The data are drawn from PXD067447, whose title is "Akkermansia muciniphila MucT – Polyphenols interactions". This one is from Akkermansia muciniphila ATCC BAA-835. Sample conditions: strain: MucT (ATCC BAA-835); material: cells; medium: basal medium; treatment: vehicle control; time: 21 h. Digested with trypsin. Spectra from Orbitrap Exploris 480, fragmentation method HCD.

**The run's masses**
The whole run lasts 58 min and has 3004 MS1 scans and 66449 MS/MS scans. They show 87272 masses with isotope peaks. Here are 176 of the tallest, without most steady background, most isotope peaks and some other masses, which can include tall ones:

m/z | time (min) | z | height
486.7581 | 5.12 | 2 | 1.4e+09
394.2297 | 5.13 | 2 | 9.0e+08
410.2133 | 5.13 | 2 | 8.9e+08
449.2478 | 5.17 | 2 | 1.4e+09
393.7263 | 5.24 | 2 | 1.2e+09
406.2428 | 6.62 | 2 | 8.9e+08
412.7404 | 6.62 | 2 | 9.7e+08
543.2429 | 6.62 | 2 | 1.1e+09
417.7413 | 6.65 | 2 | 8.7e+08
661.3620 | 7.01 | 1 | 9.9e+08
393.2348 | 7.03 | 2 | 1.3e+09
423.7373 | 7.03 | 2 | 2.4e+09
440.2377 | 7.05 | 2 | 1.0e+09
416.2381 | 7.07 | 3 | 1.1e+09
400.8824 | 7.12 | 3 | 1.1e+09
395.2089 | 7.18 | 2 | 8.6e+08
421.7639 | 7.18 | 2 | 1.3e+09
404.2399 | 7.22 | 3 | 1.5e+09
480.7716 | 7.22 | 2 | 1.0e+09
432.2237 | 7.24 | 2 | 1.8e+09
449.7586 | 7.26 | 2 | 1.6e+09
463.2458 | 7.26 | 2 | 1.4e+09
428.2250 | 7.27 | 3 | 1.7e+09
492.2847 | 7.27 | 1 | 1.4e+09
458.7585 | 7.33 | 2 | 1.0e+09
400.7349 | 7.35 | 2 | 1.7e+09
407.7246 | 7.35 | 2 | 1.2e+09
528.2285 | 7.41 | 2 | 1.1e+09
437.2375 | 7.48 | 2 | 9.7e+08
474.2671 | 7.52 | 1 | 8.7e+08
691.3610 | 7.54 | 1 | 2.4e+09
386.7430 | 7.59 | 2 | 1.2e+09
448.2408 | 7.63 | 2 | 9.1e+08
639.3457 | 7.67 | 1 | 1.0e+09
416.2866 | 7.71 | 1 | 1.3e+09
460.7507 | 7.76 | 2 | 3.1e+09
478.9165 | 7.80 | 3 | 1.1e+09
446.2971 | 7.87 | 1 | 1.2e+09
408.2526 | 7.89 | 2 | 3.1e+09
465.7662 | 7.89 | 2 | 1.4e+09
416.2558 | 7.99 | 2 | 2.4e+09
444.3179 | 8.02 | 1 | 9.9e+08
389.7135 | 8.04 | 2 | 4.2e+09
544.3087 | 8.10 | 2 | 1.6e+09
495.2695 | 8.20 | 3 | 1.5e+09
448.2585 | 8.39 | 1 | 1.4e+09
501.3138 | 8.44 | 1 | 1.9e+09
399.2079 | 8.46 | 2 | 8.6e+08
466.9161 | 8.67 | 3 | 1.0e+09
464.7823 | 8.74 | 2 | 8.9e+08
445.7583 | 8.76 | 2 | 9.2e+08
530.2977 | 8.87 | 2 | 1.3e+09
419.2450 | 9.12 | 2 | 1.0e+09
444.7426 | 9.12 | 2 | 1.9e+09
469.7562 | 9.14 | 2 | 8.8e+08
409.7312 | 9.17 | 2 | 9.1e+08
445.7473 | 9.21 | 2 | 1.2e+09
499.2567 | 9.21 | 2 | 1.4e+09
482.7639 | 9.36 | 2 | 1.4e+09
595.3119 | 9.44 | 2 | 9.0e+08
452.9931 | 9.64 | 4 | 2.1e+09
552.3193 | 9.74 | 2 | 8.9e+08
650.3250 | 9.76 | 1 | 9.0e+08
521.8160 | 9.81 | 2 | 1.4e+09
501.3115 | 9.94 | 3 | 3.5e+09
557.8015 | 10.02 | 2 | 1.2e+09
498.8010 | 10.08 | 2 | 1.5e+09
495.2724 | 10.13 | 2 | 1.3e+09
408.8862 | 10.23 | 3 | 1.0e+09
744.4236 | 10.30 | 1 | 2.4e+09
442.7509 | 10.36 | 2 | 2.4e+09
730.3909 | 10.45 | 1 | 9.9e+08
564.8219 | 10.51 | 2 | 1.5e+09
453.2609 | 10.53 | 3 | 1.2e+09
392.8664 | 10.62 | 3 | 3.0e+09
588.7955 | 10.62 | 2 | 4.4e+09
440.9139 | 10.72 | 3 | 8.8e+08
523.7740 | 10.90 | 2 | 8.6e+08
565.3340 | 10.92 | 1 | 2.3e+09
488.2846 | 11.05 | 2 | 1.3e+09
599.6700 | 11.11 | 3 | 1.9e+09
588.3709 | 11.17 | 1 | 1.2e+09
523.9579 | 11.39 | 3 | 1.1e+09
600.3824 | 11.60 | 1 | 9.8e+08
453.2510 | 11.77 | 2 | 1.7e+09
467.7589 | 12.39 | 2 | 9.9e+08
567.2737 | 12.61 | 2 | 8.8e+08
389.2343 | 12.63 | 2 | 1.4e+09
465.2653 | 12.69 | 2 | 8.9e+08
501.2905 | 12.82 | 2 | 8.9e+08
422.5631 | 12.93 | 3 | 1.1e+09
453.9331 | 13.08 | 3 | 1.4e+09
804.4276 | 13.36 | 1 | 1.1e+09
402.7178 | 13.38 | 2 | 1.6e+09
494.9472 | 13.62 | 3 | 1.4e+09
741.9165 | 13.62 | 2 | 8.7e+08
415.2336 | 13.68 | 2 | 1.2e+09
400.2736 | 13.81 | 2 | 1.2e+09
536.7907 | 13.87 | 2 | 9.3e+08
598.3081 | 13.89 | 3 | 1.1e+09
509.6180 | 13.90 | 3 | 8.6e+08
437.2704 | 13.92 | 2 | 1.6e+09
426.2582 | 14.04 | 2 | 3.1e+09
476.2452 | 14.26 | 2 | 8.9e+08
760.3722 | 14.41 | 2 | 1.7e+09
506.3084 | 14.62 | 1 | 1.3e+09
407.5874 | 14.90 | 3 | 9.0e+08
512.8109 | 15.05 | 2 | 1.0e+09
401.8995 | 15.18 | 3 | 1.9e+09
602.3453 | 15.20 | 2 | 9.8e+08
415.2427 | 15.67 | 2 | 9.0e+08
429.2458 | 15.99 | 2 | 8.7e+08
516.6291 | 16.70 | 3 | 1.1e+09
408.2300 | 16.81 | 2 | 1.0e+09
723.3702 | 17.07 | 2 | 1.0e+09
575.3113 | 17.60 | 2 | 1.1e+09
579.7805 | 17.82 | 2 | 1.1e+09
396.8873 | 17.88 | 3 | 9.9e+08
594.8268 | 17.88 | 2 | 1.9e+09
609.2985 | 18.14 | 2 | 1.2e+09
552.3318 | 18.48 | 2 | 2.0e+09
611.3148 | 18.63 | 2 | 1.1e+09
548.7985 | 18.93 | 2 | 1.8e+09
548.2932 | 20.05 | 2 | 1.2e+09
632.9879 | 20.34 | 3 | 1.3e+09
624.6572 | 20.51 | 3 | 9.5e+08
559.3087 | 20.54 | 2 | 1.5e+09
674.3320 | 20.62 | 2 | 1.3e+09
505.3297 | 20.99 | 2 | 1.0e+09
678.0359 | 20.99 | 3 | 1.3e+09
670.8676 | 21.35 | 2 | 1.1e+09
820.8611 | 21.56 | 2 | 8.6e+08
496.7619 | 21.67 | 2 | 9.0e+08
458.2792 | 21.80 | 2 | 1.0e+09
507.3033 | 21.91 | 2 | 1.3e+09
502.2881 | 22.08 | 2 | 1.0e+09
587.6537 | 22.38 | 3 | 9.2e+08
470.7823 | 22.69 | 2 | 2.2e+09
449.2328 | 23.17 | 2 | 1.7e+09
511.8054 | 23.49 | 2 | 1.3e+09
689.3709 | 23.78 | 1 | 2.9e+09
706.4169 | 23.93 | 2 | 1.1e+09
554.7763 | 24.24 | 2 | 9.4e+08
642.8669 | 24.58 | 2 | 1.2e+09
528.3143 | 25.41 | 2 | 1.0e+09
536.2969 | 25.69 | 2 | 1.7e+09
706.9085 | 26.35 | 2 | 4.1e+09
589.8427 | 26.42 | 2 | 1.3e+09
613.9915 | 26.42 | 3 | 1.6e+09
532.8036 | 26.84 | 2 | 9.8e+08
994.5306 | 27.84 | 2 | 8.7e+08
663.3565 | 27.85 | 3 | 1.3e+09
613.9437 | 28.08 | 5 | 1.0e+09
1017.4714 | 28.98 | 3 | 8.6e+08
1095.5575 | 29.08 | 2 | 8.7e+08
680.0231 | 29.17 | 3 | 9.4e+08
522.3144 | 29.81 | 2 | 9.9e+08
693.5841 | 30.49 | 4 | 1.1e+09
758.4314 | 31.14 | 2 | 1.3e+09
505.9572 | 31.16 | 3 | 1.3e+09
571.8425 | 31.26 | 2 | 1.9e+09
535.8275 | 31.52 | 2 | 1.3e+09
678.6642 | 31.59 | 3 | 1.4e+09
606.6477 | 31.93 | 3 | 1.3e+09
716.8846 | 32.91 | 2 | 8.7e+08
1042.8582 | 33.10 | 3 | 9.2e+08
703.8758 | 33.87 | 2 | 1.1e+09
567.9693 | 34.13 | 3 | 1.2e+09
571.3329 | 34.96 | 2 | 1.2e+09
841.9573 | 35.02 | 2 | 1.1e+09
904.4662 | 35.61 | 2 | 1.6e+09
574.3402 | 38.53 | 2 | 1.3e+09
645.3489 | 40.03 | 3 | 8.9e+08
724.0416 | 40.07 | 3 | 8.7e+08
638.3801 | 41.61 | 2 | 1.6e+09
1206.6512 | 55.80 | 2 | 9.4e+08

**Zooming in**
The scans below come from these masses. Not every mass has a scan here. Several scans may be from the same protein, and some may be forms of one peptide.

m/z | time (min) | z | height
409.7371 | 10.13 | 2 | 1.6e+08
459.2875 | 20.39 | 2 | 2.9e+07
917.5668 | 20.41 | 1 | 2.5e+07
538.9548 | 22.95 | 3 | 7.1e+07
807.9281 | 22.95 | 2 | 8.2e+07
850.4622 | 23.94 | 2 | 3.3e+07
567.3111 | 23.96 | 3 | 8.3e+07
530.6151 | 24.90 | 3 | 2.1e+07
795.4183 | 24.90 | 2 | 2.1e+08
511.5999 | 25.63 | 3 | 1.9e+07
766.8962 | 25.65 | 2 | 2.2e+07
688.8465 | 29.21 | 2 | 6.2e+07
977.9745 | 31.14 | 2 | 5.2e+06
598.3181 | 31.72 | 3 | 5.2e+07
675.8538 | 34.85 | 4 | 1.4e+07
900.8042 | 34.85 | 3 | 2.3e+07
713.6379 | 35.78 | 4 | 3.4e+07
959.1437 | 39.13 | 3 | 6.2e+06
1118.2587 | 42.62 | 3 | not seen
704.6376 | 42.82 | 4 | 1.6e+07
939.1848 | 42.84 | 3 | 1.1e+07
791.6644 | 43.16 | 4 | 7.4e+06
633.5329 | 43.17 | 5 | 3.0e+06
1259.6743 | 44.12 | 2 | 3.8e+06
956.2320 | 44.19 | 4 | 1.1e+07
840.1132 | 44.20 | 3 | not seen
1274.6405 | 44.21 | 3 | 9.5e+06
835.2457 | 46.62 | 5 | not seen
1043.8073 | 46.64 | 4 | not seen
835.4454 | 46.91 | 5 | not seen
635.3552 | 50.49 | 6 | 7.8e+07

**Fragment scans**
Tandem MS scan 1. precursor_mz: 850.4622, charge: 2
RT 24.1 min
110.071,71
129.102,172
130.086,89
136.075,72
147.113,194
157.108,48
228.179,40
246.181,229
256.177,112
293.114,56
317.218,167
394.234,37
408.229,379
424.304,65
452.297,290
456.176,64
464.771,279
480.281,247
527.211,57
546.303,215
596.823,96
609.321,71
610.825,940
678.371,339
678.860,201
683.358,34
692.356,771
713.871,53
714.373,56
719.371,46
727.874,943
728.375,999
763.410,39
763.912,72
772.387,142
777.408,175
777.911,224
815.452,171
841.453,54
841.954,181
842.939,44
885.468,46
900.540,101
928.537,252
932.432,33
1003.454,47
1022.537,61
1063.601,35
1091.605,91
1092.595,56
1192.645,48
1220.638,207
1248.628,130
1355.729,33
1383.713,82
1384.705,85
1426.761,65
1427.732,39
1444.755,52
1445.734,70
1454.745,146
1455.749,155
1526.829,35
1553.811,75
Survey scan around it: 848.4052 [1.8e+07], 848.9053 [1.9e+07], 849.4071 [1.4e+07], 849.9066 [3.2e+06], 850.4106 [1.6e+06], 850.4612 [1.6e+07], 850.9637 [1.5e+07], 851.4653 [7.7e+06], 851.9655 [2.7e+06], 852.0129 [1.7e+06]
Putative IDs:
1) RVPVPEHIYEYAVK (99%)
Source protein: ATPase associated with various cellular activities AAA_3 (Amuc_2119, B2UPQ0)
Matched peaks: immonium H 110.071, y1-H2O 129.102, y1-NH3 130.086, immonium Y 136.075, y1 147.113, a2 228.179, y2 246.181, b2 256.177, YE internal 293.114, y3 317.218, b7++ 408.229, a4 424.304, b4 452.297, YEY internal 456.176, b8++ 464.771, y4 480.281, YEYA internal 527.211, b9++ 546.303, y5 609.321, b10++ 610.825, b11++ 692.356, y12-H2O++ 713.871, y12-H2O++ isotope 714.373, b12++ 727.874, b12++ isotope 728.375, y13-H2O++ 763.410, y13-H2O++ isotope 763.912, y6 772.387, b13++ 777.408, b13++ isotope 777.911, b7 815.452, prec-H2O++ 841.453, prec-NH3++ 841.954, y7 885.468, a8 900.540, b8 928.537, y8 1022.537, a9 1063.601, b9 1091.605, a10 1192.645, b10 1220.638, y10 1248.628, b11 1383.713, b11 isotope 1384.705, y12-NH3 1427.732, y12 1444.755, b12 1454.745, b12 isotope 1455.749, b13 1553.811

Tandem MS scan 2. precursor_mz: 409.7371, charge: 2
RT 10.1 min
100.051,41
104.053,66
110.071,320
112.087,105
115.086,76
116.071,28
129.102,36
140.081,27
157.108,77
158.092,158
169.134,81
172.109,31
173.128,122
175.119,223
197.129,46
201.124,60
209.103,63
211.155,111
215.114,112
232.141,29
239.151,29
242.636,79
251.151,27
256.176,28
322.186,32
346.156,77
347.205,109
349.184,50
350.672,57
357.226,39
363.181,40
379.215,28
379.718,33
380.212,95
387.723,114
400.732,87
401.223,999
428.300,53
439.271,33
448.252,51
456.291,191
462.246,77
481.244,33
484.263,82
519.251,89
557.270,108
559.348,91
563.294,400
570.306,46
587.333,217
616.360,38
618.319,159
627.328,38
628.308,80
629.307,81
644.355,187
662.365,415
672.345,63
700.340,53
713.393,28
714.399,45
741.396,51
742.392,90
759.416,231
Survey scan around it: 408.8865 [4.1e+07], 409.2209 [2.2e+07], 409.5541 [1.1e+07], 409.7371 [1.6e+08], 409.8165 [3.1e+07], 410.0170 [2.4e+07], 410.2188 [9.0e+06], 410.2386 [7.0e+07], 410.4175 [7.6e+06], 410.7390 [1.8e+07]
Putative IDs:
1) RVTVMGR (99%)
Source protein: ATPase associated with various cellular activities AAA_3 (Amuc_2119, B2UPQ0)
Matched peaks: immonium M 104.053, immonium R-NH3 112.087, y1-H2O 157.108, y1-NH3 158.092, VT-CO internal 173.128, y1 175.119, VT internal 201.124, y2-NH3 215.114, y2 232.141, b2-NH3 239.151, b2 256.176, y3-NH3 346.156, b3 357.226, y3 363.181, prec-H2O++ 400.732, prec-NH3++ 401.223, a4 428.300, b4-NH3 439.271, b4 456.291, y4 462.246, y5 563.294, b5-NH3 570.306, b5 587.333, a6 616.360, b6-NH3 627.328, b6 644.355, y6 662.365
Probably co-isolated: ARVDDALHATR [z=3] - y3 347.205, y4 484.263, b5 557.270, b6 628.308

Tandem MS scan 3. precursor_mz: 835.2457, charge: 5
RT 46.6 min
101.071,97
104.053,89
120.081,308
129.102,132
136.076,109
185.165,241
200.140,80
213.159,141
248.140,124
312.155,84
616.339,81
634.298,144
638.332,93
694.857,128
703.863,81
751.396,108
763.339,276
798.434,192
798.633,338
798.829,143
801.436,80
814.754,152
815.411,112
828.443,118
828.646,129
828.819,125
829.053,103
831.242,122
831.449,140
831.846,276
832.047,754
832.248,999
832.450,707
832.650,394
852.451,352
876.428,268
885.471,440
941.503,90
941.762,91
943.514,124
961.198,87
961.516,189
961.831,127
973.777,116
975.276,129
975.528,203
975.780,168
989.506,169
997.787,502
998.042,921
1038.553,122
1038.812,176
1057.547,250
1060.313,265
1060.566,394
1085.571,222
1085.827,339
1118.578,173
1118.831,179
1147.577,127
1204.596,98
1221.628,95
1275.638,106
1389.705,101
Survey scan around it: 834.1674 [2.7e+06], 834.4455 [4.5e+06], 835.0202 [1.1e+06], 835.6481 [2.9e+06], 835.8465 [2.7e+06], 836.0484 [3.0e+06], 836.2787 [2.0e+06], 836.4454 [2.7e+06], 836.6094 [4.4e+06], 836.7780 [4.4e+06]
Putative IDs:
1) [Gln->pyro-Glu]-QFEFIRGPVFANIVLADEINRAP[Oxidation]AKTQSALLEAMQER (80%)
Source protein: ATPase associated with various cellular activities AAA_3 (Amuc_2119, B2UPQ0), if the peptide is right
Matched peaks: immonium Q 101.071, immonium M 104.053, immonium F 120.081, y5 634.298, b11++ 638.332, y6 763.339, b14++ 801.436, prec-NH3^5 831.846, prec-NH3^5 isotope 832.047, prec-NH3^5 2nd isotope 832.248, prec-NH3^5 3rd isotope 832.450, y7 876.428, y8 989.506, b9 1057.547, y9 1060.566, y10 1147.577, b10 1204.596, b11 1275.638, b12 1389.705

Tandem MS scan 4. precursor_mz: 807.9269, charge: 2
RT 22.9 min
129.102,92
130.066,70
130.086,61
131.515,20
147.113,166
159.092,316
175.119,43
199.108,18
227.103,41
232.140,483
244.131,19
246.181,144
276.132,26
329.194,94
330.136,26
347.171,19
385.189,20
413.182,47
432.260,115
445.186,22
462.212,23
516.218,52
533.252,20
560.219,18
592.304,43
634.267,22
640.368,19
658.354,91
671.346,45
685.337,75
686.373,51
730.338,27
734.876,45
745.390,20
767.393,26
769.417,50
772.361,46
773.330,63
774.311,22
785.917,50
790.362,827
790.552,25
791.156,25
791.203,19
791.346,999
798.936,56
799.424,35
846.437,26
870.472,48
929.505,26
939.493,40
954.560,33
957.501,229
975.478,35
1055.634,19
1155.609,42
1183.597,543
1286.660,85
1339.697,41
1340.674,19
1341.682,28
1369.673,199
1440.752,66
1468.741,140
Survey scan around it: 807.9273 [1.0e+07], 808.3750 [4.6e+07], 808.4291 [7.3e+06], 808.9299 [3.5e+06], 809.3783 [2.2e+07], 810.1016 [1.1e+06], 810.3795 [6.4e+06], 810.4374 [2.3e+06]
Putative IDs:
1) ATRPTLETSPEWVK (99%)
Source protein: ATPase associated with various cellular activities AAA_3 (Amuc_2119, B2UPQ0)
Matched peaks: y1-H2O 129.102, y1-NH3 130.086, y1 147.113, immonium W 159.092, PT internal 199.108, PE internal 227.103, y2 246.181, b3 329.194, PEW internal 413.182, y3 432.260, b11++ 592.304, y5 658.354, b12++ 685.337, b13++ 734.876, y6 745.390, b7 769.417, prec-NH3++ 799.424, y7 846.437, b8 870.472, a9 929.505, b9-H2O 939.493, b9 957.501, y8 975.478, b11 1183.597, y11 1286.660, a12 1341.682, b12 1369.673, a13 1440.752, b13 1468.741

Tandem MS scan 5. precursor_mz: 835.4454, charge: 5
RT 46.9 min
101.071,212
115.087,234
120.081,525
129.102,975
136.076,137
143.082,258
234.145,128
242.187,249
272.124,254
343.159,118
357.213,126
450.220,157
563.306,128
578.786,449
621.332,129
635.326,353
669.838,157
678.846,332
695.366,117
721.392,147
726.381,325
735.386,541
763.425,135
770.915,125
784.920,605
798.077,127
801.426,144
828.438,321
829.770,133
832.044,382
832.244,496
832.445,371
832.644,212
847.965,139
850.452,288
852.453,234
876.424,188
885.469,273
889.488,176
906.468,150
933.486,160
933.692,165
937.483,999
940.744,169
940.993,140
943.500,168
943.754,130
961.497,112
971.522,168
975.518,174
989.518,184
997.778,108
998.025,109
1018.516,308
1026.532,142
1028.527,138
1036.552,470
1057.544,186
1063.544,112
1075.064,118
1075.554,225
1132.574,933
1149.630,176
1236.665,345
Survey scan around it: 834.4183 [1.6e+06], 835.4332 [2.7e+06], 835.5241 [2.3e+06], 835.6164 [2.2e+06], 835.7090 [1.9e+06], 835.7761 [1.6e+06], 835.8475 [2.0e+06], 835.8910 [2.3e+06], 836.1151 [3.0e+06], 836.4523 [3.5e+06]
Putative IDs:
1) QFEFIRGPVFANIVLADEINRAPAKTQSALLEAMQER (60%)
Source protein: ATPase associated with various cellular activities AAA_3 (Amuc_2119, B2UPQ0), if the peptide is right
Matched peaks: a1 101.071, immonium F 120.081, b12-NH3++ 695.366, b14-NH3++ 801.426, y15-NH3++ 828.438, prec-NH3^5 832.044, prec-NH3^5 isotope 832.244, prec-NH3^5 2nd isotope 832.445, prec-NH3^5 3rd isotope 832.644, y23+++ 852.453, y7 876.424, y24+++ 885.469, y8-H2O 971.522, b8 975.518, y8 989.518, b9-NH3 1057.544
Probably co-isolated: LKDLGDVYHDISLVSSSLLTDSK [z=3] - y2 234.145, b2 242.187, b3 357.213, y4 450.220, y5 563.306, y7 763.425, y8 850.452

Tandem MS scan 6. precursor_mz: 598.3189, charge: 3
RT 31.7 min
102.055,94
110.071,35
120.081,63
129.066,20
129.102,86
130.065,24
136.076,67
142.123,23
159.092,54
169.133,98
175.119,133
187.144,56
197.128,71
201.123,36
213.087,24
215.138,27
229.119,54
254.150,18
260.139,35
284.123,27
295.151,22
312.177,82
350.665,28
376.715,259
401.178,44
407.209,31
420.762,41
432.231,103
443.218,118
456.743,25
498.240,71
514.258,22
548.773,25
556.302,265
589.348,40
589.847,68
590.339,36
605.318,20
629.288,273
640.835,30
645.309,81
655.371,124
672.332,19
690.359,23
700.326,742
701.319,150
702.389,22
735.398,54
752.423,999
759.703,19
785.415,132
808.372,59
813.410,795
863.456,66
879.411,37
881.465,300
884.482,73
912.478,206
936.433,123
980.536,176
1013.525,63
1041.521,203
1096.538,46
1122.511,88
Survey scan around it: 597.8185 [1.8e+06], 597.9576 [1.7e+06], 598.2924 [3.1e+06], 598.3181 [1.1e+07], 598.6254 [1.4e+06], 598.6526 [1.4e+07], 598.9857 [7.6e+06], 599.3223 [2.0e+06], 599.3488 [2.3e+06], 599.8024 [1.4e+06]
Putative IDs:
1) REDIDAIVEPVLMHR (99%)
Source protein: ATPase associated with various cellular activities AAA_3 (Amuc_2119, B2UPQ0)
Matched peaks: immonium E 102.055, immonium H 110.071, PV-CO internal 169.133, y1 175.119, PV internal 197.128, DI-CO internal 201.123, DI internal 229.119, y2-NH3 295.151, y2 312.177, b6++ 350.665, y6++ 376.715, b3 401.178, b7++ 407.209, y7-H2O++ 432.231, y3 443.218, b8++ 456.743, b4 514.258, y4 556.302, b5 629.288, y5 655.371, a6 672.332, b6 700.326, y6-NH3 735.398, y6 752.423, a7 785.415, b7 813.410, y7-H2O 863.456, y7 881.465, a8 884.482, b8 912.478, y8 980.536, a9 1013.525, b9 1041.521
Probably co-isolated: LTGANGGVWGAYFGEHR [z=3] - b2 215.138, y4 498.240, y5 645.309, y6 808.372, y7 879.411, y8 936.433, y9 1122.511

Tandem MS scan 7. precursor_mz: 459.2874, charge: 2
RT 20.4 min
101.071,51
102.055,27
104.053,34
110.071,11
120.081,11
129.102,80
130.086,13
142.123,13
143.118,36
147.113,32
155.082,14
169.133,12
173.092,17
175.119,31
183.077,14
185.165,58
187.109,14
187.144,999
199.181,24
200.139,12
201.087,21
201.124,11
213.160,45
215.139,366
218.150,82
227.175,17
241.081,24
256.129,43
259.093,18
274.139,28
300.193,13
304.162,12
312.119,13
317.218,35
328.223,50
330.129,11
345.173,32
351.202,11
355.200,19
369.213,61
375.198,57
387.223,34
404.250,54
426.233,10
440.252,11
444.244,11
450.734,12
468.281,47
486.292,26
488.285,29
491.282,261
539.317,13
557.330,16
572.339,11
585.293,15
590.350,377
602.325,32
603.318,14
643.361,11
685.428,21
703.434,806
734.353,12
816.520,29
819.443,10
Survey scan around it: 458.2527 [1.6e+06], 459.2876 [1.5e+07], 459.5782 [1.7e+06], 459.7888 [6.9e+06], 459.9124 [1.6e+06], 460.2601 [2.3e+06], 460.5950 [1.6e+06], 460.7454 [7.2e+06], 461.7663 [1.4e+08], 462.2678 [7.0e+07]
Putative IDs:
1) TLLVSSVAK (99%)
Source protein: ATPase associated with various cellular activities AAA_3 (Amuc_2119, B2UPQ0)
Matched peaks: y1-H2O 129.102, y1-NH3 130.086, y1 147.113, LV-CO internal 185.165, VS internal 187.109, a2 187.144, LL-CO internal 199.181, y2-H2O 200.139, y2-NH3 201.124, LV internal 213.160, b2 215.139, y2 218.150, LL internal 227.175, VSS-H2O internal 256.129, VSS internal 274.139, y3-NH3 300.193, y3 317.218, b3 328.223, y4-NH3 387.223, y4 404.250, y5 491.282, y6-H2O 572.339, y6 590.350, y7-H2O 685.428, y7 703.434, y8 816.520
Probably co-isolated: VKVMANMNIAER [z=3] - y1 175.119, y2 304.162, y3 375.198, y4 488.285, y5 602.325, b6 643.361

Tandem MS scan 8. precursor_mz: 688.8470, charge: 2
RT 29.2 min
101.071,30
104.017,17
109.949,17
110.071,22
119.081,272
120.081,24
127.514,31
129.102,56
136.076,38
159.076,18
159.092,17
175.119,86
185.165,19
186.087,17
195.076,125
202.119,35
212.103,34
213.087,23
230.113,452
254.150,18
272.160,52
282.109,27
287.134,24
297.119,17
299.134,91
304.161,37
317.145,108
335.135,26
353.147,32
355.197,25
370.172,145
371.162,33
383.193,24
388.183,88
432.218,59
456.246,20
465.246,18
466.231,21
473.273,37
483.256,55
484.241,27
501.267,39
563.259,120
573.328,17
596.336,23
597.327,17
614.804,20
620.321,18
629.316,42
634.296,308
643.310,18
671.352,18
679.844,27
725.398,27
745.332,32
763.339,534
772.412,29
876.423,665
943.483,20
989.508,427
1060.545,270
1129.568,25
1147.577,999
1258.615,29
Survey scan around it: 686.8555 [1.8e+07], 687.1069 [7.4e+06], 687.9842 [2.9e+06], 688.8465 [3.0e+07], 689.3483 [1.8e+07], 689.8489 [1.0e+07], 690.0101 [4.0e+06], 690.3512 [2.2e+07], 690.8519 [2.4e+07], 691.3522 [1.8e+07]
Putative IDs:
1) TQSALLEAMQER (99%)
Source protein: ATPase associated with various cellular activities AAA_3 (Amuc_2119, B2UPQ0)
Matched peaks: immonium Q 101.071, SA internal 159.076, y1 175.119, a2 202.119, b2-H2O 212.103, b2-NH3 213.087, b2 230.113, SAL-H2O internal 254.150, SAL internal 272.160, y2-NH3 287.134, b3-H2O 299.134, y2 304.161, b3 317.145, b4-H2O 370.172, b4 388.183, y3 432.218, a5 473.273, b5-H2O 483.256, b5-NH3 484.241, b5 501.267, y4 563.259, b6-H2O 596.336, b6-NH3 597.327, y11-H2O++ 629.316, y5 634.296, prec-H2O++ 679.844, y6-H2O 745.332, y6 763.339, y7 876.423, y8 989.508, y9 1060.545, y10-H2O 1129.568, y10 1147.577, y11-NH3 1258.615

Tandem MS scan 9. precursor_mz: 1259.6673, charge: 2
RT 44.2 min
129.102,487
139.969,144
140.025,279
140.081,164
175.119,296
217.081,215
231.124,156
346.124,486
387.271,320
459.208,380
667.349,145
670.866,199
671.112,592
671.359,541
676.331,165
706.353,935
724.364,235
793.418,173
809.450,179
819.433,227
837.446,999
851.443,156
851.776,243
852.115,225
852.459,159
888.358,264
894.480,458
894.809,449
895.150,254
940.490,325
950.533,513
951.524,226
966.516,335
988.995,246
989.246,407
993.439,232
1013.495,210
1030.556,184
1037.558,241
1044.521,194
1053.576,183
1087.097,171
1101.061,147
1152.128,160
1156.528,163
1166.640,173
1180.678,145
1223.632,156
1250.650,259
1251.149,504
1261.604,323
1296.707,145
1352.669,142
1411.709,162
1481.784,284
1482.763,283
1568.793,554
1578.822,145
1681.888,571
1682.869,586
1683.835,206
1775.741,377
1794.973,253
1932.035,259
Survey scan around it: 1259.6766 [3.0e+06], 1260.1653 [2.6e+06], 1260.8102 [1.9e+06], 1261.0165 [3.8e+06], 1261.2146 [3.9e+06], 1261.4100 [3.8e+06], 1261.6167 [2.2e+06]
Putative IDs:
1) SEELKHILSGEEIIFYQDLVR (99%)
Source protein: ATPase associated with various cellular activities AAA_3 (Amuc_2119, B2UPQ0)
Matched peaks: y1 175.119, b2 217.081, b3 346.124, y3 387.271, b4 459.208, b6-H2O 706.353, b6 724.364, y6 793.418, a7 809.450, b7-H2O 819.433, b7 837.446, y7 940.490, b8 950.533, y16++ 966.516, y17++ 1030.556, b9 1037.558, y8 1053.576, y18++ 1087.097, y9 1166.640, b11 1223.632, prec-H2O++ 1250.650, prec-NH3++ 1251.149, b12 1352.669, y12 1481.784, y13 1568.793, b14 1578.822, y14 1681.888, y15 1794.973, y16 1932.035

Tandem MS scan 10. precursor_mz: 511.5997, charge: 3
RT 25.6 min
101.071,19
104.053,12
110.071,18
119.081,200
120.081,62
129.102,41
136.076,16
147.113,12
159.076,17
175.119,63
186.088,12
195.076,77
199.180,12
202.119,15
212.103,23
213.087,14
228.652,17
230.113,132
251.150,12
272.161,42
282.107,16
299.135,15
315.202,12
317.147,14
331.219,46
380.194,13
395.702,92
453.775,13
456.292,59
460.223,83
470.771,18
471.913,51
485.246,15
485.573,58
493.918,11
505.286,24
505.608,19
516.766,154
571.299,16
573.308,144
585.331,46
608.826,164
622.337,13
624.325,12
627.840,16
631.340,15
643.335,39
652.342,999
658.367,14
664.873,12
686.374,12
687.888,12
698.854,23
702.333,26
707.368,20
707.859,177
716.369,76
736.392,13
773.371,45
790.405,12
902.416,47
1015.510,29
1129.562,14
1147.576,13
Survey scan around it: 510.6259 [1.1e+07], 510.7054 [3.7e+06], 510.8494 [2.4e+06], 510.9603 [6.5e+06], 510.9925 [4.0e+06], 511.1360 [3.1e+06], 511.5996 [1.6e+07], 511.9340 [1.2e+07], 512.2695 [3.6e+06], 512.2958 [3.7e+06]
Against scan 8, this peptide measures about 156.10 Da heavier. The peaks in common include scan 8's b2, b3 and y1. Moved by the same mass: scan 8's y5 to 790.405 (y6 here).
Putative IDs:
1) TQSALLEAMQERR (99%)
Source protein: ATPase associated with various cellular activities AAA_3 (Amuc_2119, B2UPQ0)
Matched peaks: immonium Q 101.071, immonium M 104.053, SA internal 159.076, y1 175.119, a2 202.119, b2-H2O 212.103, b2-NH3 213.087, b2 230.113, SAL internal 272.161, b3-H2O 299.135, b3 317.147, y2 331.219, y6++ 395.702, y7++ 460.223, y8++ 516.766, y4-NH3 571.299, y9++ 573.308, y10++ 608.826, y11-H2O++ 643.335, y11++ 652.342, y5-NH3 702.333, y12-H2O++ 707.368, y12-NH3++ 707.859, y12++ 716.369, y6-NH3 773.371, y6 790.405, y7-NH3 902.416

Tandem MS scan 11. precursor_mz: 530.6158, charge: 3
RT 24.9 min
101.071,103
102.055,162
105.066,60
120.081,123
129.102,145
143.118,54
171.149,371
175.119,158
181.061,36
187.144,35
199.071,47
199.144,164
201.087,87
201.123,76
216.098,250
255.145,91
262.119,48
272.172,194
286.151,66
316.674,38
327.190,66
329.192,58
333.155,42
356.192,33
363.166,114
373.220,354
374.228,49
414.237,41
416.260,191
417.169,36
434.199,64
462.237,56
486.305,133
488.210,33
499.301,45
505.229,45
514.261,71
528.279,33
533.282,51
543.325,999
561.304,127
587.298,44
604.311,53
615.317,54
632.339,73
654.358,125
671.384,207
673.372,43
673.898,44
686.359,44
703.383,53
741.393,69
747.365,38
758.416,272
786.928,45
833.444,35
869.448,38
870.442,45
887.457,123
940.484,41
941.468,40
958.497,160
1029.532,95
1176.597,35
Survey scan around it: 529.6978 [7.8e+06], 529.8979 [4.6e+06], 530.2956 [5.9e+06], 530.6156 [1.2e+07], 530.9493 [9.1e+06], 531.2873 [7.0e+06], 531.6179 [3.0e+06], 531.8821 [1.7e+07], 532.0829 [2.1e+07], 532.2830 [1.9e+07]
Putative IDs:
1) VVTNFAAESQGITPR (99%)
Source protein: ATPase associated with various cellular activities AAA_3 (Amuc_2119, B2UPQ0)
Matched peaks: immonium Q 101.071, immonium E 102.055, immonium F 120.081, a2 171.149, y1 175.119, b2 199.144, AE internal 201.087, VT internal 201.123, TN internal 216.098, y2-NH3 255.145, NF internal 262.119, y2 272.172, y6-H2O++ 327.190, NFA internal 333.155, y3-NH3 356.192, TNF internal 363.166, y3 373.220, b4 414.237, VTNF internal 462.237, y4 486.305, y5 543.325, b5 561.304, b6-NH3 615.317, b6 632.339, y6-NH3 654.358, y6 671.384, b7 703.383, y7-NH3 741.393, y7 758.416, y8-H2O 869.448, y8 887.457, y9-H2O 940.484, y9-NH3 941.468, y9 958.497, y10 1029.532, y11 1176.597

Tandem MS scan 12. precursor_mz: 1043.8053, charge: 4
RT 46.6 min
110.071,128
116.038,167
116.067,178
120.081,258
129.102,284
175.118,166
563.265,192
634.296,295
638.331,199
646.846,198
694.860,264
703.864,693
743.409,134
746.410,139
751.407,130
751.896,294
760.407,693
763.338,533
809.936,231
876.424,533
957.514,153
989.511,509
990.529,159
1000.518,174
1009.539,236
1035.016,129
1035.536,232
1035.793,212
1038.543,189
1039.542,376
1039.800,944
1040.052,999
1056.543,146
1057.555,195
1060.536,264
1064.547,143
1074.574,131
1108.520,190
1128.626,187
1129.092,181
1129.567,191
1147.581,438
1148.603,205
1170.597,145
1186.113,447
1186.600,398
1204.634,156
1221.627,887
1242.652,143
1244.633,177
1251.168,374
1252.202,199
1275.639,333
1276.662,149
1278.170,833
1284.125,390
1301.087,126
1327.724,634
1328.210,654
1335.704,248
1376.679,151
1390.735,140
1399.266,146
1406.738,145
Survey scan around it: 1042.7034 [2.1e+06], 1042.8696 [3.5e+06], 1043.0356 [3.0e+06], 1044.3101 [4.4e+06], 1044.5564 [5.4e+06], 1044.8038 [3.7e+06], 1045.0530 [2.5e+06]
Relative to scan 8, this peptide measures about 2795.51 Da heavier. The peaks in common include scan 8's y1, y4, y5, y6, y7, y8, y9 and y10.
Putative IDs:
1) [Gln->pyro-Glu]-QFEFIRGPVFANIVLADEINRAP[Oxidation]AKTQSALLEAMQER (85%)
Source protein: ATPase associated with various cellular activities AAA_3 (Amuc_2119, B2UPQ0)
Matched peaks: immonium F 120.081, y1 175.118, y4 563.265, y5 634.296, b11++ 638.331, b13++ 751.896, y6 763.338, y7 876.424, y8 989.511, prec-NH3++++ 1039.542, prec-NH3++++ isotope 1039.800, prec-NH3++++ 2nd isotope 1040.052, b9 1057.555, y9 1060.536, b20++ 1129.092, y10-H2O 1129.567, y10 1147.581, b10-H2O 1186.600, b10 1204.634, b22++ 1242.652, b11 1275.639, y24++ 1335.704, y12 1376.679

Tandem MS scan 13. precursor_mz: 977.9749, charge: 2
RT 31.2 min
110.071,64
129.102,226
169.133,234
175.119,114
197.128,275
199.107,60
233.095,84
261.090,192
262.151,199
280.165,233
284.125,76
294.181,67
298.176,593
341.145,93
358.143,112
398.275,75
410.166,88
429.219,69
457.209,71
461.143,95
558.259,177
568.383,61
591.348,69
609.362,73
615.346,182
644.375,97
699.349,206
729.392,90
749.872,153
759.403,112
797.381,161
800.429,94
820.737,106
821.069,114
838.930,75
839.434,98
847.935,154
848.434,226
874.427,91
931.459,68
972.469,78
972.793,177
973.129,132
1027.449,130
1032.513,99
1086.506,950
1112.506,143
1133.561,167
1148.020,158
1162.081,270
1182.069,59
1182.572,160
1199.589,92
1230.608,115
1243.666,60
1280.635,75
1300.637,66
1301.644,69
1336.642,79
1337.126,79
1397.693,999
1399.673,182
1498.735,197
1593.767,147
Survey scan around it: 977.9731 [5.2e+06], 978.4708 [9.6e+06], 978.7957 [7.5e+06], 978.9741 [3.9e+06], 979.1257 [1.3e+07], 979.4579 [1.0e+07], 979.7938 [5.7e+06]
Putative IDs:
1) MEPVTPTLPDDDVAAIDR (99%)
Source protein: ATPase associated with various cellular activities AAA_3 (Amuc_2119, B2UPQ0)
Matched peaks: PV-CO internal 169.133, y1 175.119, PV internal 197.128, TP internal 199.107, a2 233.095, b2 261.090, PVT-H2O internal 280.165, PVT internal 298.176, b3 358.143, a4 429.219, b4 457.209, b5 558.259, PVTPTL internal 609.362, y6 644.375, y13++ 699.349, y14++ 749.872, y7 759.403, y16-H2O++ 838.930, y16-H2O++ isotope 839.434, y16++ 847.935, y16++ isotope 848.434, y8 874.427, y10 1086.506, y11-NH3 1182.572, y11 1199.589, y12 1300.637, y12 isotope 1301.644, y13 1397.693, y14 1498.735

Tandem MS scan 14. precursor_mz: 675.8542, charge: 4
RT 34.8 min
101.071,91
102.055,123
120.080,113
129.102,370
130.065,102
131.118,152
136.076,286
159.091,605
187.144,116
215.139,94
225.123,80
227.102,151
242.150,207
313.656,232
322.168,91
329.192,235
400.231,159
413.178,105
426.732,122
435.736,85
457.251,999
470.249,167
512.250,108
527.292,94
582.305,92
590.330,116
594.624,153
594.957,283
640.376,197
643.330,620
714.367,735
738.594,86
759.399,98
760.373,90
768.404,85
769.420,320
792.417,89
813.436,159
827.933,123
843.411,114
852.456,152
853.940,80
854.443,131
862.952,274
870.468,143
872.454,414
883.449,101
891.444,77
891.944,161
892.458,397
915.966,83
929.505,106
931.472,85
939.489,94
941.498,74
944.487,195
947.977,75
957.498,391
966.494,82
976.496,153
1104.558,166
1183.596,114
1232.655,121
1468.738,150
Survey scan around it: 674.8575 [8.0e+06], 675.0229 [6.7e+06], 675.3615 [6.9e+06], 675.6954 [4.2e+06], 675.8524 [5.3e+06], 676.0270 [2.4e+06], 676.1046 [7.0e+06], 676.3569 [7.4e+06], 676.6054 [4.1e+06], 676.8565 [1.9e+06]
Relative to scan 4, the neutral mass is about 1085.55 Da heavier. Shared peaks include scan 4's b3, b7, b8, b9, b11 and b13. Moved by the same mass: scan 4's y1 to 1232.655 (y11 here).
Putative IDs:
1) ATRPTLETSPEWVKQYVAWGAGPR (99%)
Source protein: ATPase associated with various cellular activities AAA_3 (Amuc_2119, B2UPQ0)
Matched peaks: immonium Q 101.071, immonium E 102.055, immonium Y 136.076, immonium W 159.091, TL-CO internal 187.144, TL internal 215.139, PE internal 227.102, y6-NH3++ 313.656, y6++ 322.168, b3 329.192, y4 400.231, PEW internal 413.178, b8-H2O++ 426.732, b8++ 435.736, y5 457.251, b9-H2O++ 470.249, PEWV internal 512.250, b5 527.292, b6 640.376, y6 643.330, y7 714.367, y13++ 759.399, PEWVKQ internal 768.404, b7 769.420, y8 813.436, b8-H2O 852.456, b15-H2O++ 853.940, b15-NH3++ 854.443, b15++ 862.952, b8 870.468, y15++ 872.454, y16++ 915.966, a9 929.505, b9-H2O 939.489, b16++ 944.487, b9 957.498, y17++ 966.494, y9 976.496, y10 1104.558, b11 1183.596, y11 1232.655, b13 1468.738

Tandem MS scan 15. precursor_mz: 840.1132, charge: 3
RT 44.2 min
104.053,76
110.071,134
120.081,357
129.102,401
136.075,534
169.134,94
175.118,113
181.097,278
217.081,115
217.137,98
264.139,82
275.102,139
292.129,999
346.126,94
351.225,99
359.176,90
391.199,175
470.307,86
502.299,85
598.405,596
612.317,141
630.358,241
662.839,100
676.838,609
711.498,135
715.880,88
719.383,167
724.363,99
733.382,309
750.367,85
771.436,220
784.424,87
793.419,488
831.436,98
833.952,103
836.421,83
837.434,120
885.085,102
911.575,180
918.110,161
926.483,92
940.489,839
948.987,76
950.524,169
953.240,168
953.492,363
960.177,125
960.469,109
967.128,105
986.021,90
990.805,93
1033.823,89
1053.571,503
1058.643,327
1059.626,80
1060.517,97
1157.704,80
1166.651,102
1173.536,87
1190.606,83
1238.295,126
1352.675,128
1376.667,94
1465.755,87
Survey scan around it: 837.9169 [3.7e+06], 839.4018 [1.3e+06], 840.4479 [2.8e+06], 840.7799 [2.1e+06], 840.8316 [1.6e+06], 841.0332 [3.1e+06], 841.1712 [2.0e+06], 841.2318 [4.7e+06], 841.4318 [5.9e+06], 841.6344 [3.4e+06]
The same neutral mass as scan 9, in a different charge state and at about the same time. Recurring here: that scan's b6, b8, b12, y1, y6, y7, y8 and y9.
Putative IDs:
1) SEELKHILSGEEIIFYQDLVR (99%)
Source protein: ATPase associated with various cellular activities AAA_3 (Amuc_2119, B2UPQ0)
Matched peaks: immonium H 110.071, immonium F 120.081, immonium Y 136.075, y1 175.118, b2 217.081, YQ internal 292.129, b3 346.126, y4 502.299, b11++ 612.317, y5 630.358, b12++ 676.838, b6 724.363, b13++ 733.382, y6 793.419, y7 940.489, b8 950.524, y8 1053.571, y9 1166.651, b12 1352.675, b13 1465.755

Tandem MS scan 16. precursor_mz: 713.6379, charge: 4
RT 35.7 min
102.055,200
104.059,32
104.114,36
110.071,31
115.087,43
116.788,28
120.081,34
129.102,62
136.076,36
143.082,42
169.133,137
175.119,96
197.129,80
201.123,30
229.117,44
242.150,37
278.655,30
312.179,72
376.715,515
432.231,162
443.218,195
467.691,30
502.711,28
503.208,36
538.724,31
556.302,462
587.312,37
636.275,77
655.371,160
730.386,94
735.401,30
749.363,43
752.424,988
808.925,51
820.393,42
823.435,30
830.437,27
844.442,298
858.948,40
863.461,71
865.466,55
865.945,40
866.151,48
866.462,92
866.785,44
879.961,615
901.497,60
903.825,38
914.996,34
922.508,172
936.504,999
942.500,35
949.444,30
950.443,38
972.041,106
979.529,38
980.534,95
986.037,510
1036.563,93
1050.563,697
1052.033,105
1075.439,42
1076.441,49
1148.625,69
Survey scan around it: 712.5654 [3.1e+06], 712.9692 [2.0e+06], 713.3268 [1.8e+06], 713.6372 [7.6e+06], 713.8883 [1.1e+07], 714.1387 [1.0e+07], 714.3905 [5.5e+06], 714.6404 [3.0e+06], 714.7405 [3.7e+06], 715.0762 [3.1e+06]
Relative to scan 6, the neutral mass is about 1058.59 Da heavier. Shared peaks include scan 6's y1, y2, y3, y4, y5, y6, y6++ and y8. Moved by the same mass, divided by the ion's charge: scan 6's b6++ to 879.961 (b16++ here), b7++ to 936.504 (b17++ here), b8++ to 986.037 (b18++ here).
Putative IDs:
1) AALQGSYIVRREDIDAIVEPVLMHR (99%)
Source protein: ATPase associated with various cellular activities AAA_3 (Amuc_2119, B2UPQ0)
Matched peaks: immonium E 102.055, immonium H 110.071, a2 115.087, immonium Y 136.076, b2 143.082, PV-CO internal 169.133, y1 175.119, PV internal 197.129, DI-CO internal 201.123, DI internal 229.117, LQ internal 242.150, y4++ 278.655, y2 312.179, y6++ 376.715, y7-H2O++ 432.231, y3 443.218, y4 556.302, y5 655.371, b13++ 730.386, y6-NH3 735.401, y6 752.424, y21+++ 823.435, b15++ 844.442, y7-H2O 863.461, b16++ 879.961, y23+++ 903.825, b17++ 936.504, y8 980.534, b18++ 986.037, b19++ 1050.563, b21++ 1148.625

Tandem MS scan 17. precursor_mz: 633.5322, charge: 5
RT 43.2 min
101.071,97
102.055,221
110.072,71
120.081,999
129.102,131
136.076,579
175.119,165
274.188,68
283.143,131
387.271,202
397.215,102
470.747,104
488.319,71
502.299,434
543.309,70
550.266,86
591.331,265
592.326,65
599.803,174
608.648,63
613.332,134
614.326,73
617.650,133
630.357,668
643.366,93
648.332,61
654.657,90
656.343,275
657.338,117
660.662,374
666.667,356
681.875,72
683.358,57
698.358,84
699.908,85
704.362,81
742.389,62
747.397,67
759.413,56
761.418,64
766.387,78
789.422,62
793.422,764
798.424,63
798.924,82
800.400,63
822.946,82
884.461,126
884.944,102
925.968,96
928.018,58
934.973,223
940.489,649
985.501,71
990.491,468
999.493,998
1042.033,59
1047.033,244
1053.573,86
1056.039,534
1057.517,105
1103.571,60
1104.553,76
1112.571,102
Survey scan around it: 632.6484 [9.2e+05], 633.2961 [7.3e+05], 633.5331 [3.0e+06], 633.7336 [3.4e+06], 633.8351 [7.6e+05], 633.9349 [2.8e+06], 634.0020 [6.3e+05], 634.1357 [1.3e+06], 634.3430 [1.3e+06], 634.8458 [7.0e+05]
Compared with scan 9, the neutral mass is about 645.30 Da heavier. Recurring here: scan 9's y1, y3, y6, y7 and y8.
Putative IDs:
1) ETTGTRSEELKHILSGEEIIFYQDLVR (90%)
Source protein: ATPase associated with various cellular activities AAA_3 (Amuc_2119, B2UPQ0)
Matched peaks: immonium Q 101.071, a1 102.055, immonium H 110.072, immonium F 120.081, immonium Y 136.076, y1 175.119, y2 274.188, y3 387.271, y6++ 397.215, y7++ 470.747, y4 502.299, y5-NH3 613.332, y5 630.357, b18+++ 666.667, b19+++ 704.362, b14-H2O++ 789.422, y6 793.422, b14++ 798.424, b14++ isotope 798.924, b17-H2O++ 925.968, b17++ 934.973, y7 940.489, b18-H2O++ 990.491, b18++ 999.493, b19-H2O++ 1047.033, y8 1053.573, b19++ 1056.039, b20-H2O++ 1103.571, b20++ 1112.571

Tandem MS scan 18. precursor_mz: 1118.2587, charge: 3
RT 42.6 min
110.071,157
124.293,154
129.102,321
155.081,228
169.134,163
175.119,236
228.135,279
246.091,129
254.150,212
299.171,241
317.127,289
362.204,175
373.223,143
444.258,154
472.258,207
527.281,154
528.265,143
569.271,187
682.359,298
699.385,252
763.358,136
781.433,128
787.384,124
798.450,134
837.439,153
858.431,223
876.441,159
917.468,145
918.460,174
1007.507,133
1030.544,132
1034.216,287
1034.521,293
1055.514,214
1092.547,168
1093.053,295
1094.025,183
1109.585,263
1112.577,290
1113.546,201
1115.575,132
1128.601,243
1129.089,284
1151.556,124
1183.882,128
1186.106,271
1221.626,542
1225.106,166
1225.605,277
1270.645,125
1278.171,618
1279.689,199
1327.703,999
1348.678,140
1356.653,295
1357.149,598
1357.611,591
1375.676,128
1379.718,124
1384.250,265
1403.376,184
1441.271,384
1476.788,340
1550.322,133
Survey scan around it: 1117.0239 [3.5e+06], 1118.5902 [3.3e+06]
Putative IDs:
1) GPVFANIVLADEINRAPAKTQSALLEAMQER (90%)
Source protein: ATPase associated with various cellular activities AAA_3 (Amuc_2119, B2UPQ0)
Matched peaks: b2 155.081, y1 175.119, NI internal 228.135, b3 254.150, ANI internal 299.171, b5 472.258, b6-NH3 569.271, b7-NH3 682.359, b7 699.385, b8-NH3 781.433, b8 798.450, prec-NH3+++ 1112.577, y20++ 1128.601, y21++ 1186.106, y22++ 1221.626, y23++ 1278.171, y24++ 1327.703, y25++ 1384.250, y26++ 1441.271, y27++ 1476.788, y28++ 1550.322

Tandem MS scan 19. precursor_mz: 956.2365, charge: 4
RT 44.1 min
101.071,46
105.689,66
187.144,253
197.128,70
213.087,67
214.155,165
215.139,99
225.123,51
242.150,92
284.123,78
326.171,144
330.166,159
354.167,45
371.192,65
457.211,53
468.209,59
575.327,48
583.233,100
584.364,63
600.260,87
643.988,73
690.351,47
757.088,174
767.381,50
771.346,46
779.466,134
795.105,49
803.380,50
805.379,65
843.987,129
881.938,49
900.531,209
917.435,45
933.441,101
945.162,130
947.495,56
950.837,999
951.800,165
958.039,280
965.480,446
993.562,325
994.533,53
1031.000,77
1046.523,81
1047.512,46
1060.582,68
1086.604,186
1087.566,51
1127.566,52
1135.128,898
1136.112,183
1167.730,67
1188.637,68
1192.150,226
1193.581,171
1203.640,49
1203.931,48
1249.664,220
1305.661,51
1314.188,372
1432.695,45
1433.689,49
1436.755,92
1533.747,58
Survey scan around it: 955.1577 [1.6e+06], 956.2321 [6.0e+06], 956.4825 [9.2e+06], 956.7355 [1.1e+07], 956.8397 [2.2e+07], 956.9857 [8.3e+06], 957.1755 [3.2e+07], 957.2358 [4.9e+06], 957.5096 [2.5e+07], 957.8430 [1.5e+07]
Putative IDs:
1) TLDLSFNRIQFTPDLMPADITGTDIIQDDSAGGKR (90%)
Source protein: ATPase associated with various cellular activities AAA_3 (Amuc_2119, B2UPQ0)
Matched peaks: immonium Q 101.071, a2 187.144, b2-H2O 197.128, b2 215.139, PAD internal 284.123, PDL internal 326.171, b3 330.166, PDLM internal 457.211, y6 575.327, y19+++ 643.988, y7 690.351, y15++ 767.381, y8 805.379, y9 933.441, b8 947.495, y19++ 965.480, y20++ 1031.000, y10 1046.523, b9 1060.582, b10 1188.637, y23++ 1193.581, y14 1432.695, y14 isotope 1433.689, b12 1436.755, y15 1533.747

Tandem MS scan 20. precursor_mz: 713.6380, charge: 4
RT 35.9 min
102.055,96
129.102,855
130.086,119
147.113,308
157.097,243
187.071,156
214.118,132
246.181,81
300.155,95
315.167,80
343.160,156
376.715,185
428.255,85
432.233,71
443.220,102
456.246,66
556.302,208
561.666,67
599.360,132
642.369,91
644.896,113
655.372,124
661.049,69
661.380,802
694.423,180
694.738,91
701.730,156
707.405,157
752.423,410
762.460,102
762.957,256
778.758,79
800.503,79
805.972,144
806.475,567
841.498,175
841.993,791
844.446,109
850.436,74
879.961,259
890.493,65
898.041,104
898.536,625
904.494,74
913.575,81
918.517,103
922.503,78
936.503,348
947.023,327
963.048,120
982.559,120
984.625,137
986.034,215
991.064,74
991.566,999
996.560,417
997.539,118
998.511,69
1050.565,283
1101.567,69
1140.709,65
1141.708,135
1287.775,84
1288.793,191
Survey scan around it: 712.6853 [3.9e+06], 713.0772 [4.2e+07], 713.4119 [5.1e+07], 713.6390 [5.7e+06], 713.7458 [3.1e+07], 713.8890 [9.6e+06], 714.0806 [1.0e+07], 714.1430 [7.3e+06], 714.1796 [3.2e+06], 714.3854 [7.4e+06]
The same precursor as scan 16 and at about the same time. The peaks in common include scan 16's b17++, b18++, b19++, y3, y4, y5, y6 and y6++.
Putative IDs:
1) AALQGSYIVRREDIDAIVEPVLMHR (90%)
Source protein: ATPase associated with various cellular activities AAA_3 (Amuc_2119, B2UPQ0)
Matched peaks: immonium E 102.055, y6++ 376.715, y7-H2O++ 432.233, y3 443.220, y4 556.302, y5 655.372, y6 752.423, b15++ 844.446, b16++ 879.961, b17++ 936.503, b18++ 986.034, b19++ 1050.565
Probably co-isolated: GVGELASHVFGVAISRPTLVK [z=3] - y1 147.113, b2 157.097, b3 214.118, y2 246.181, b4 343.160, b5 456.246, y7 800.503, y9 984.625, y11 1140.709, y12 1287.775

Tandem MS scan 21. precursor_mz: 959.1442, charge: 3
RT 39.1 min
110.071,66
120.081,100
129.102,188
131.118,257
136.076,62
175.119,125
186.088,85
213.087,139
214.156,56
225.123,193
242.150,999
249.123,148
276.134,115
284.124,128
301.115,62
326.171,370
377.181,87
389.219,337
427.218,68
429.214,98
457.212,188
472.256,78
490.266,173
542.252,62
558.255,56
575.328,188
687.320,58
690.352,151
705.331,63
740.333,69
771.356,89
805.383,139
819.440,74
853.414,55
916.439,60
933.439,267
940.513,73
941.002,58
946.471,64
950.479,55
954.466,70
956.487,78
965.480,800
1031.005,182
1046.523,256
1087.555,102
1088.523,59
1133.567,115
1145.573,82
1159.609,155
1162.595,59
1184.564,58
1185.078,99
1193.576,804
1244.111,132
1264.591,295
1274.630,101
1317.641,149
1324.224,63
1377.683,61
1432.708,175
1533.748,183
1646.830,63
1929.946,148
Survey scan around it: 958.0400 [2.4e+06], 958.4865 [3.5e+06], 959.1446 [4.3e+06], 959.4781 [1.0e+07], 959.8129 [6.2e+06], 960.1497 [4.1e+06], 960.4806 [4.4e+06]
Relative to scan 19, this peptide measures about 946.51 Da lighter. Shared peaks include scan 19's y8, y9, y10, y14, y15, y19++, y20++ and y23++.
Putative IDs:
1) IQFTPDLMPADITGTDIIQDDSAGGKR (99%)
Source protein: ATPase associated with various cellular activities AAA_3 (Amuc_2119, B2UPQ0)
Matched peaks: immonium F 120.081, y1 175.119, AGG internal 186.088, PD internal 213.087, a2 214.156, b2-NH3 225.123, b2 242.150, FT internal 249.123, QF internal 276.134, PAD internal 284.124, PDL internal 326.171, QFT internal 377.181, b3 389.219, TPDL internal 427.218, PDLM internal 457.212, b4-H2O 472.256, b4 490.266, y6 575.328, y7 690.352, y8 805.383, y9 933.439, b8 946.471, y19-H2O++ 956.487, y19++ 965.480, y20++ 1031.005, y10 1046.523, y21++ 1087.555, y11 1159.609, y23-H2O++ 1184.564, y23-NH3++ 1185.078, y23++ 1193.576, y24++ 1244.111, y12 1274.630, y25++ 1317.641, y14 1432.708, y15 1533.748, y16 1646.830, y19 1929.946

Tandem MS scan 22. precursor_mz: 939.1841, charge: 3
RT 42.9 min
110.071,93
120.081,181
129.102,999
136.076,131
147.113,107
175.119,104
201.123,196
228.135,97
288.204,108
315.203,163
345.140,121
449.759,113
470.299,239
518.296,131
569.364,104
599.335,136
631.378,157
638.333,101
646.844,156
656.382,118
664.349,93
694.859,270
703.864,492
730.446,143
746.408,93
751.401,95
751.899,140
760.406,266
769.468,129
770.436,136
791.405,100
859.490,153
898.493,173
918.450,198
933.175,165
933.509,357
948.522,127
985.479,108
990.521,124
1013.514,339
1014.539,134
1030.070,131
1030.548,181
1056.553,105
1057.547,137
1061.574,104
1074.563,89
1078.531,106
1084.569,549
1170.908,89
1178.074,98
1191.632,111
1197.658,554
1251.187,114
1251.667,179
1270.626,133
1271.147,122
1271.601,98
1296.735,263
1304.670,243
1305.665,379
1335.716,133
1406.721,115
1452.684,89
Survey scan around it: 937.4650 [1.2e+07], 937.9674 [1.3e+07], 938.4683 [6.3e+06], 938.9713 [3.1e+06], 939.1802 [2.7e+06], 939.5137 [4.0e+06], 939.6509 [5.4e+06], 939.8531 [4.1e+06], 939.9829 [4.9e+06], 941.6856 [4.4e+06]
Putative IDs:
1) QFEFIRGPVFANIVLADEINRAPAK (90%)
Source protein: ATPase associated with various cellular activities AAA_3 (Amuc_2119, B2UPQ0)
Matched peaks: immonium F 120.081, y1-H2O 129.102, y1 147.113, y2-NH3 201.123, NI internal 228.135, y3 315.203, y8++ 449.759, y11++ 599.335, b11-NH3++ 638.333, b11++ 646.844, y6 656.382, b12-H2O++ 694.859, b12++ 703.864, b13-H2O++ 751.401, b13-NH3++ 751.899, b13++ 760.406, y7 769.468, prec-H2O+++ 933.175, prec-NH3+++ 933.509, b9-H2O 1056.553, b9-NH3 1057.547, b9 1074.563, y10 1084.569, y11 1197.658, b22++ 1251.187, y12 1296.735, y24-NH3++ 1335.716, b12 1406.721

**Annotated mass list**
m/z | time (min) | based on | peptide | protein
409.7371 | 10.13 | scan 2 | RVTVMGR | ATPase associated with various cellular activities AAA_3 (B2UPQ0)
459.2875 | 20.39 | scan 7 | TLLVSSVAK | ATPase associated with various cellular activities AAA_3 (B2UPQ0)
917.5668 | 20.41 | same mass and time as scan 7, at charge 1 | TLLVSSVAK | ATPase associated with various cellular activities AAA_3 (B2UPQ0)
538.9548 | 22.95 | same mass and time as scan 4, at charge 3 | ATRPTLETSPEWVK | ATPase associated with various cellular activities AAA_3 (B2UPQ0)
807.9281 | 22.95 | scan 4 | ATRPTLETSPEWVK | ATPase associated with various cellular activities AAA_3 (B2UPQ0)
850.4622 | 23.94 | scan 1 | RVPVPEHIYEYAVK | ATPase associated with various cellular activities AAA_3 (B2UPQ0)
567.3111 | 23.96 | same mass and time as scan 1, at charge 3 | RVPVPEHIYEYAVK | ATPase associated with various cellular activities AAA_3 (B2UPQ0)
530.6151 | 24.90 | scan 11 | VVTNFAAESQGITPR | ATPase associated with various cellular activities AAA_3 (B2UPQ0)
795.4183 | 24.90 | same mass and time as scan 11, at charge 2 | VVTNFAAESQGITPR | ATPase associated with various cellular activities AAA_3 (B2UPQ0)
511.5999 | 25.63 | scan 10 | TQSALLEAMQERR | ATPase associated with various cellular activities AAA_3 (B2UPQ0)
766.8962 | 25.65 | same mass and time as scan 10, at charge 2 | TQSALLEAMQERR | ATPase associated with various cellular activities AAA_3 (B2UPQ0)
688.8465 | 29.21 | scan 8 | TQSALLEAMQER | ATPase associated with various cellular activities AAA_3 (B2UPQ0)
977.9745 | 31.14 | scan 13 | MEPVTPTLPDDDVAAIDR | ATPase associated with various cellular activities AAA_3 (B2UPQ0)
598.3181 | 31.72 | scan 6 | REDIDAIVEPVLMHR | ATPase associated with various cellular activities AAA_3 (B2UPQ0)
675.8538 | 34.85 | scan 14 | ATRPTLETSPEWVKQYVAWGAGPR | ATPase associated with various cellular activities AAA_3 (B2UPQ0)
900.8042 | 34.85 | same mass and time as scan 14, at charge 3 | ATRPTLETSPEWVKQYVAWGAGPR | ATPase associated with various cellular activities AAA_3 (B2UPQ0)
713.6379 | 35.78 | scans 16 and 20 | AALQGSYIVRREDIDAIVEPVLMHR | ATPase associated with various cellular activities AAA_3 (B2UPQ0)
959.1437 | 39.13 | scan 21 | IQFTPDLMPADITGTDIIQDDSAGGKR | ATPase associated with various cellular activities AAA_3 (B2UPQ0)
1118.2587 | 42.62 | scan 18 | GPVFANIVLADEINRAPAKTQSALLEAMQER | ATPase associated with various cellular activities AAA_3 (B2UPQ0)
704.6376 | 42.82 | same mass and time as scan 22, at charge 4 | QFEFIRGPVFANIVLADEINRAPAK | ATPase associated with various cellular activities AAA_3 (B2UPQ0)
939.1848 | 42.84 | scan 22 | QFEFIRGPVFANIVLADEINRAPAK | ATPase associated with various cellular activities AAA_3 (B2UPQ0)
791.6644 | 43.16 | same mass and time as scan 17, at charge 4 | ETTGTRSEELKHILSGEEIIFYQDLVR | ATPase associated with various cellular activities AAA_3 (B2UPQ0)
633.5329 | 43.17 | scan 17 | ETTGTRSEELKHILSGEEIIFYQDLVR | ATPase associated with various cellular activities AAA_3 (B2UPQ0)
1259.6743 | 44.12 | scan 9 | SEELKHILSGEEIIFYQDLVR | ATPase associated with various cellular activities AAA_3 (B2UPQ0)
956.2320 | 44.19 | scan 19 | TLDLSFNRIQFTPDLMPADITGTDIIQDDSAGGKR | ATPase associated with various cellular activities AAA_3 (B2UPQ0)
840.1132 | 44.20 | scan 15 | SEELKHILSGEEIIFYQDLVR | ATPase associated with various cellular activities AAA_3 (B2UPQ0)
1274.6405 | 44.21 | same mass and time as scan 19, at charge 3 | TLDLSFNRIQFTPDLMPADITGTDIIQDDSAGGKR | ATPase associated with various cellular activities AAA_3 (B2UPQ0)
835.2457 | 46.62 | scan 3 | [Gln->pyro-Glu]-QFEFIRGPVFANIVLADEINRAP[Oxidation]AKTQSALLEAMQER (uncertain) | ATPase associated with various cellular activities AAA_3 (B2UPQ0), if the peptide is right
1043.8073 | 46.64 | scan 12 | [Gln->pyro-Glu]-QFEFIRGPVFANIVLADEINRAP[Oxidation]AKTQSALLEAMQER | ATPase associated with various cellular activities AAA_3 (B2UPQ0)
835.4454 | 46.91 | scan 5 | QFEFIRGPVFANIVLADEINRAPAKTQSALLEAMQER (uncertain) | ATPase associated with various cellular activities AAA_3 (B2UPQ0), if the peptide is right
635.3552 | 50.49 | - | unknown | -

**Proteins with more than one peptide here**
- Scans 1, 2, 4, 6, 7, 8, 9, 10, 11, 12, 13, 14, 15, 16, 17, 18, 19, 20, 21 and 22: 18 peptides of ATPase associated with various cellular activities AAA_3 (Amuc_2119, B2UPQ0). These scans cover residues 1-18, 65-152, 205-245, 249-272 and 285-324 of its 334 residues. Scans 3 and 5 may belong here too.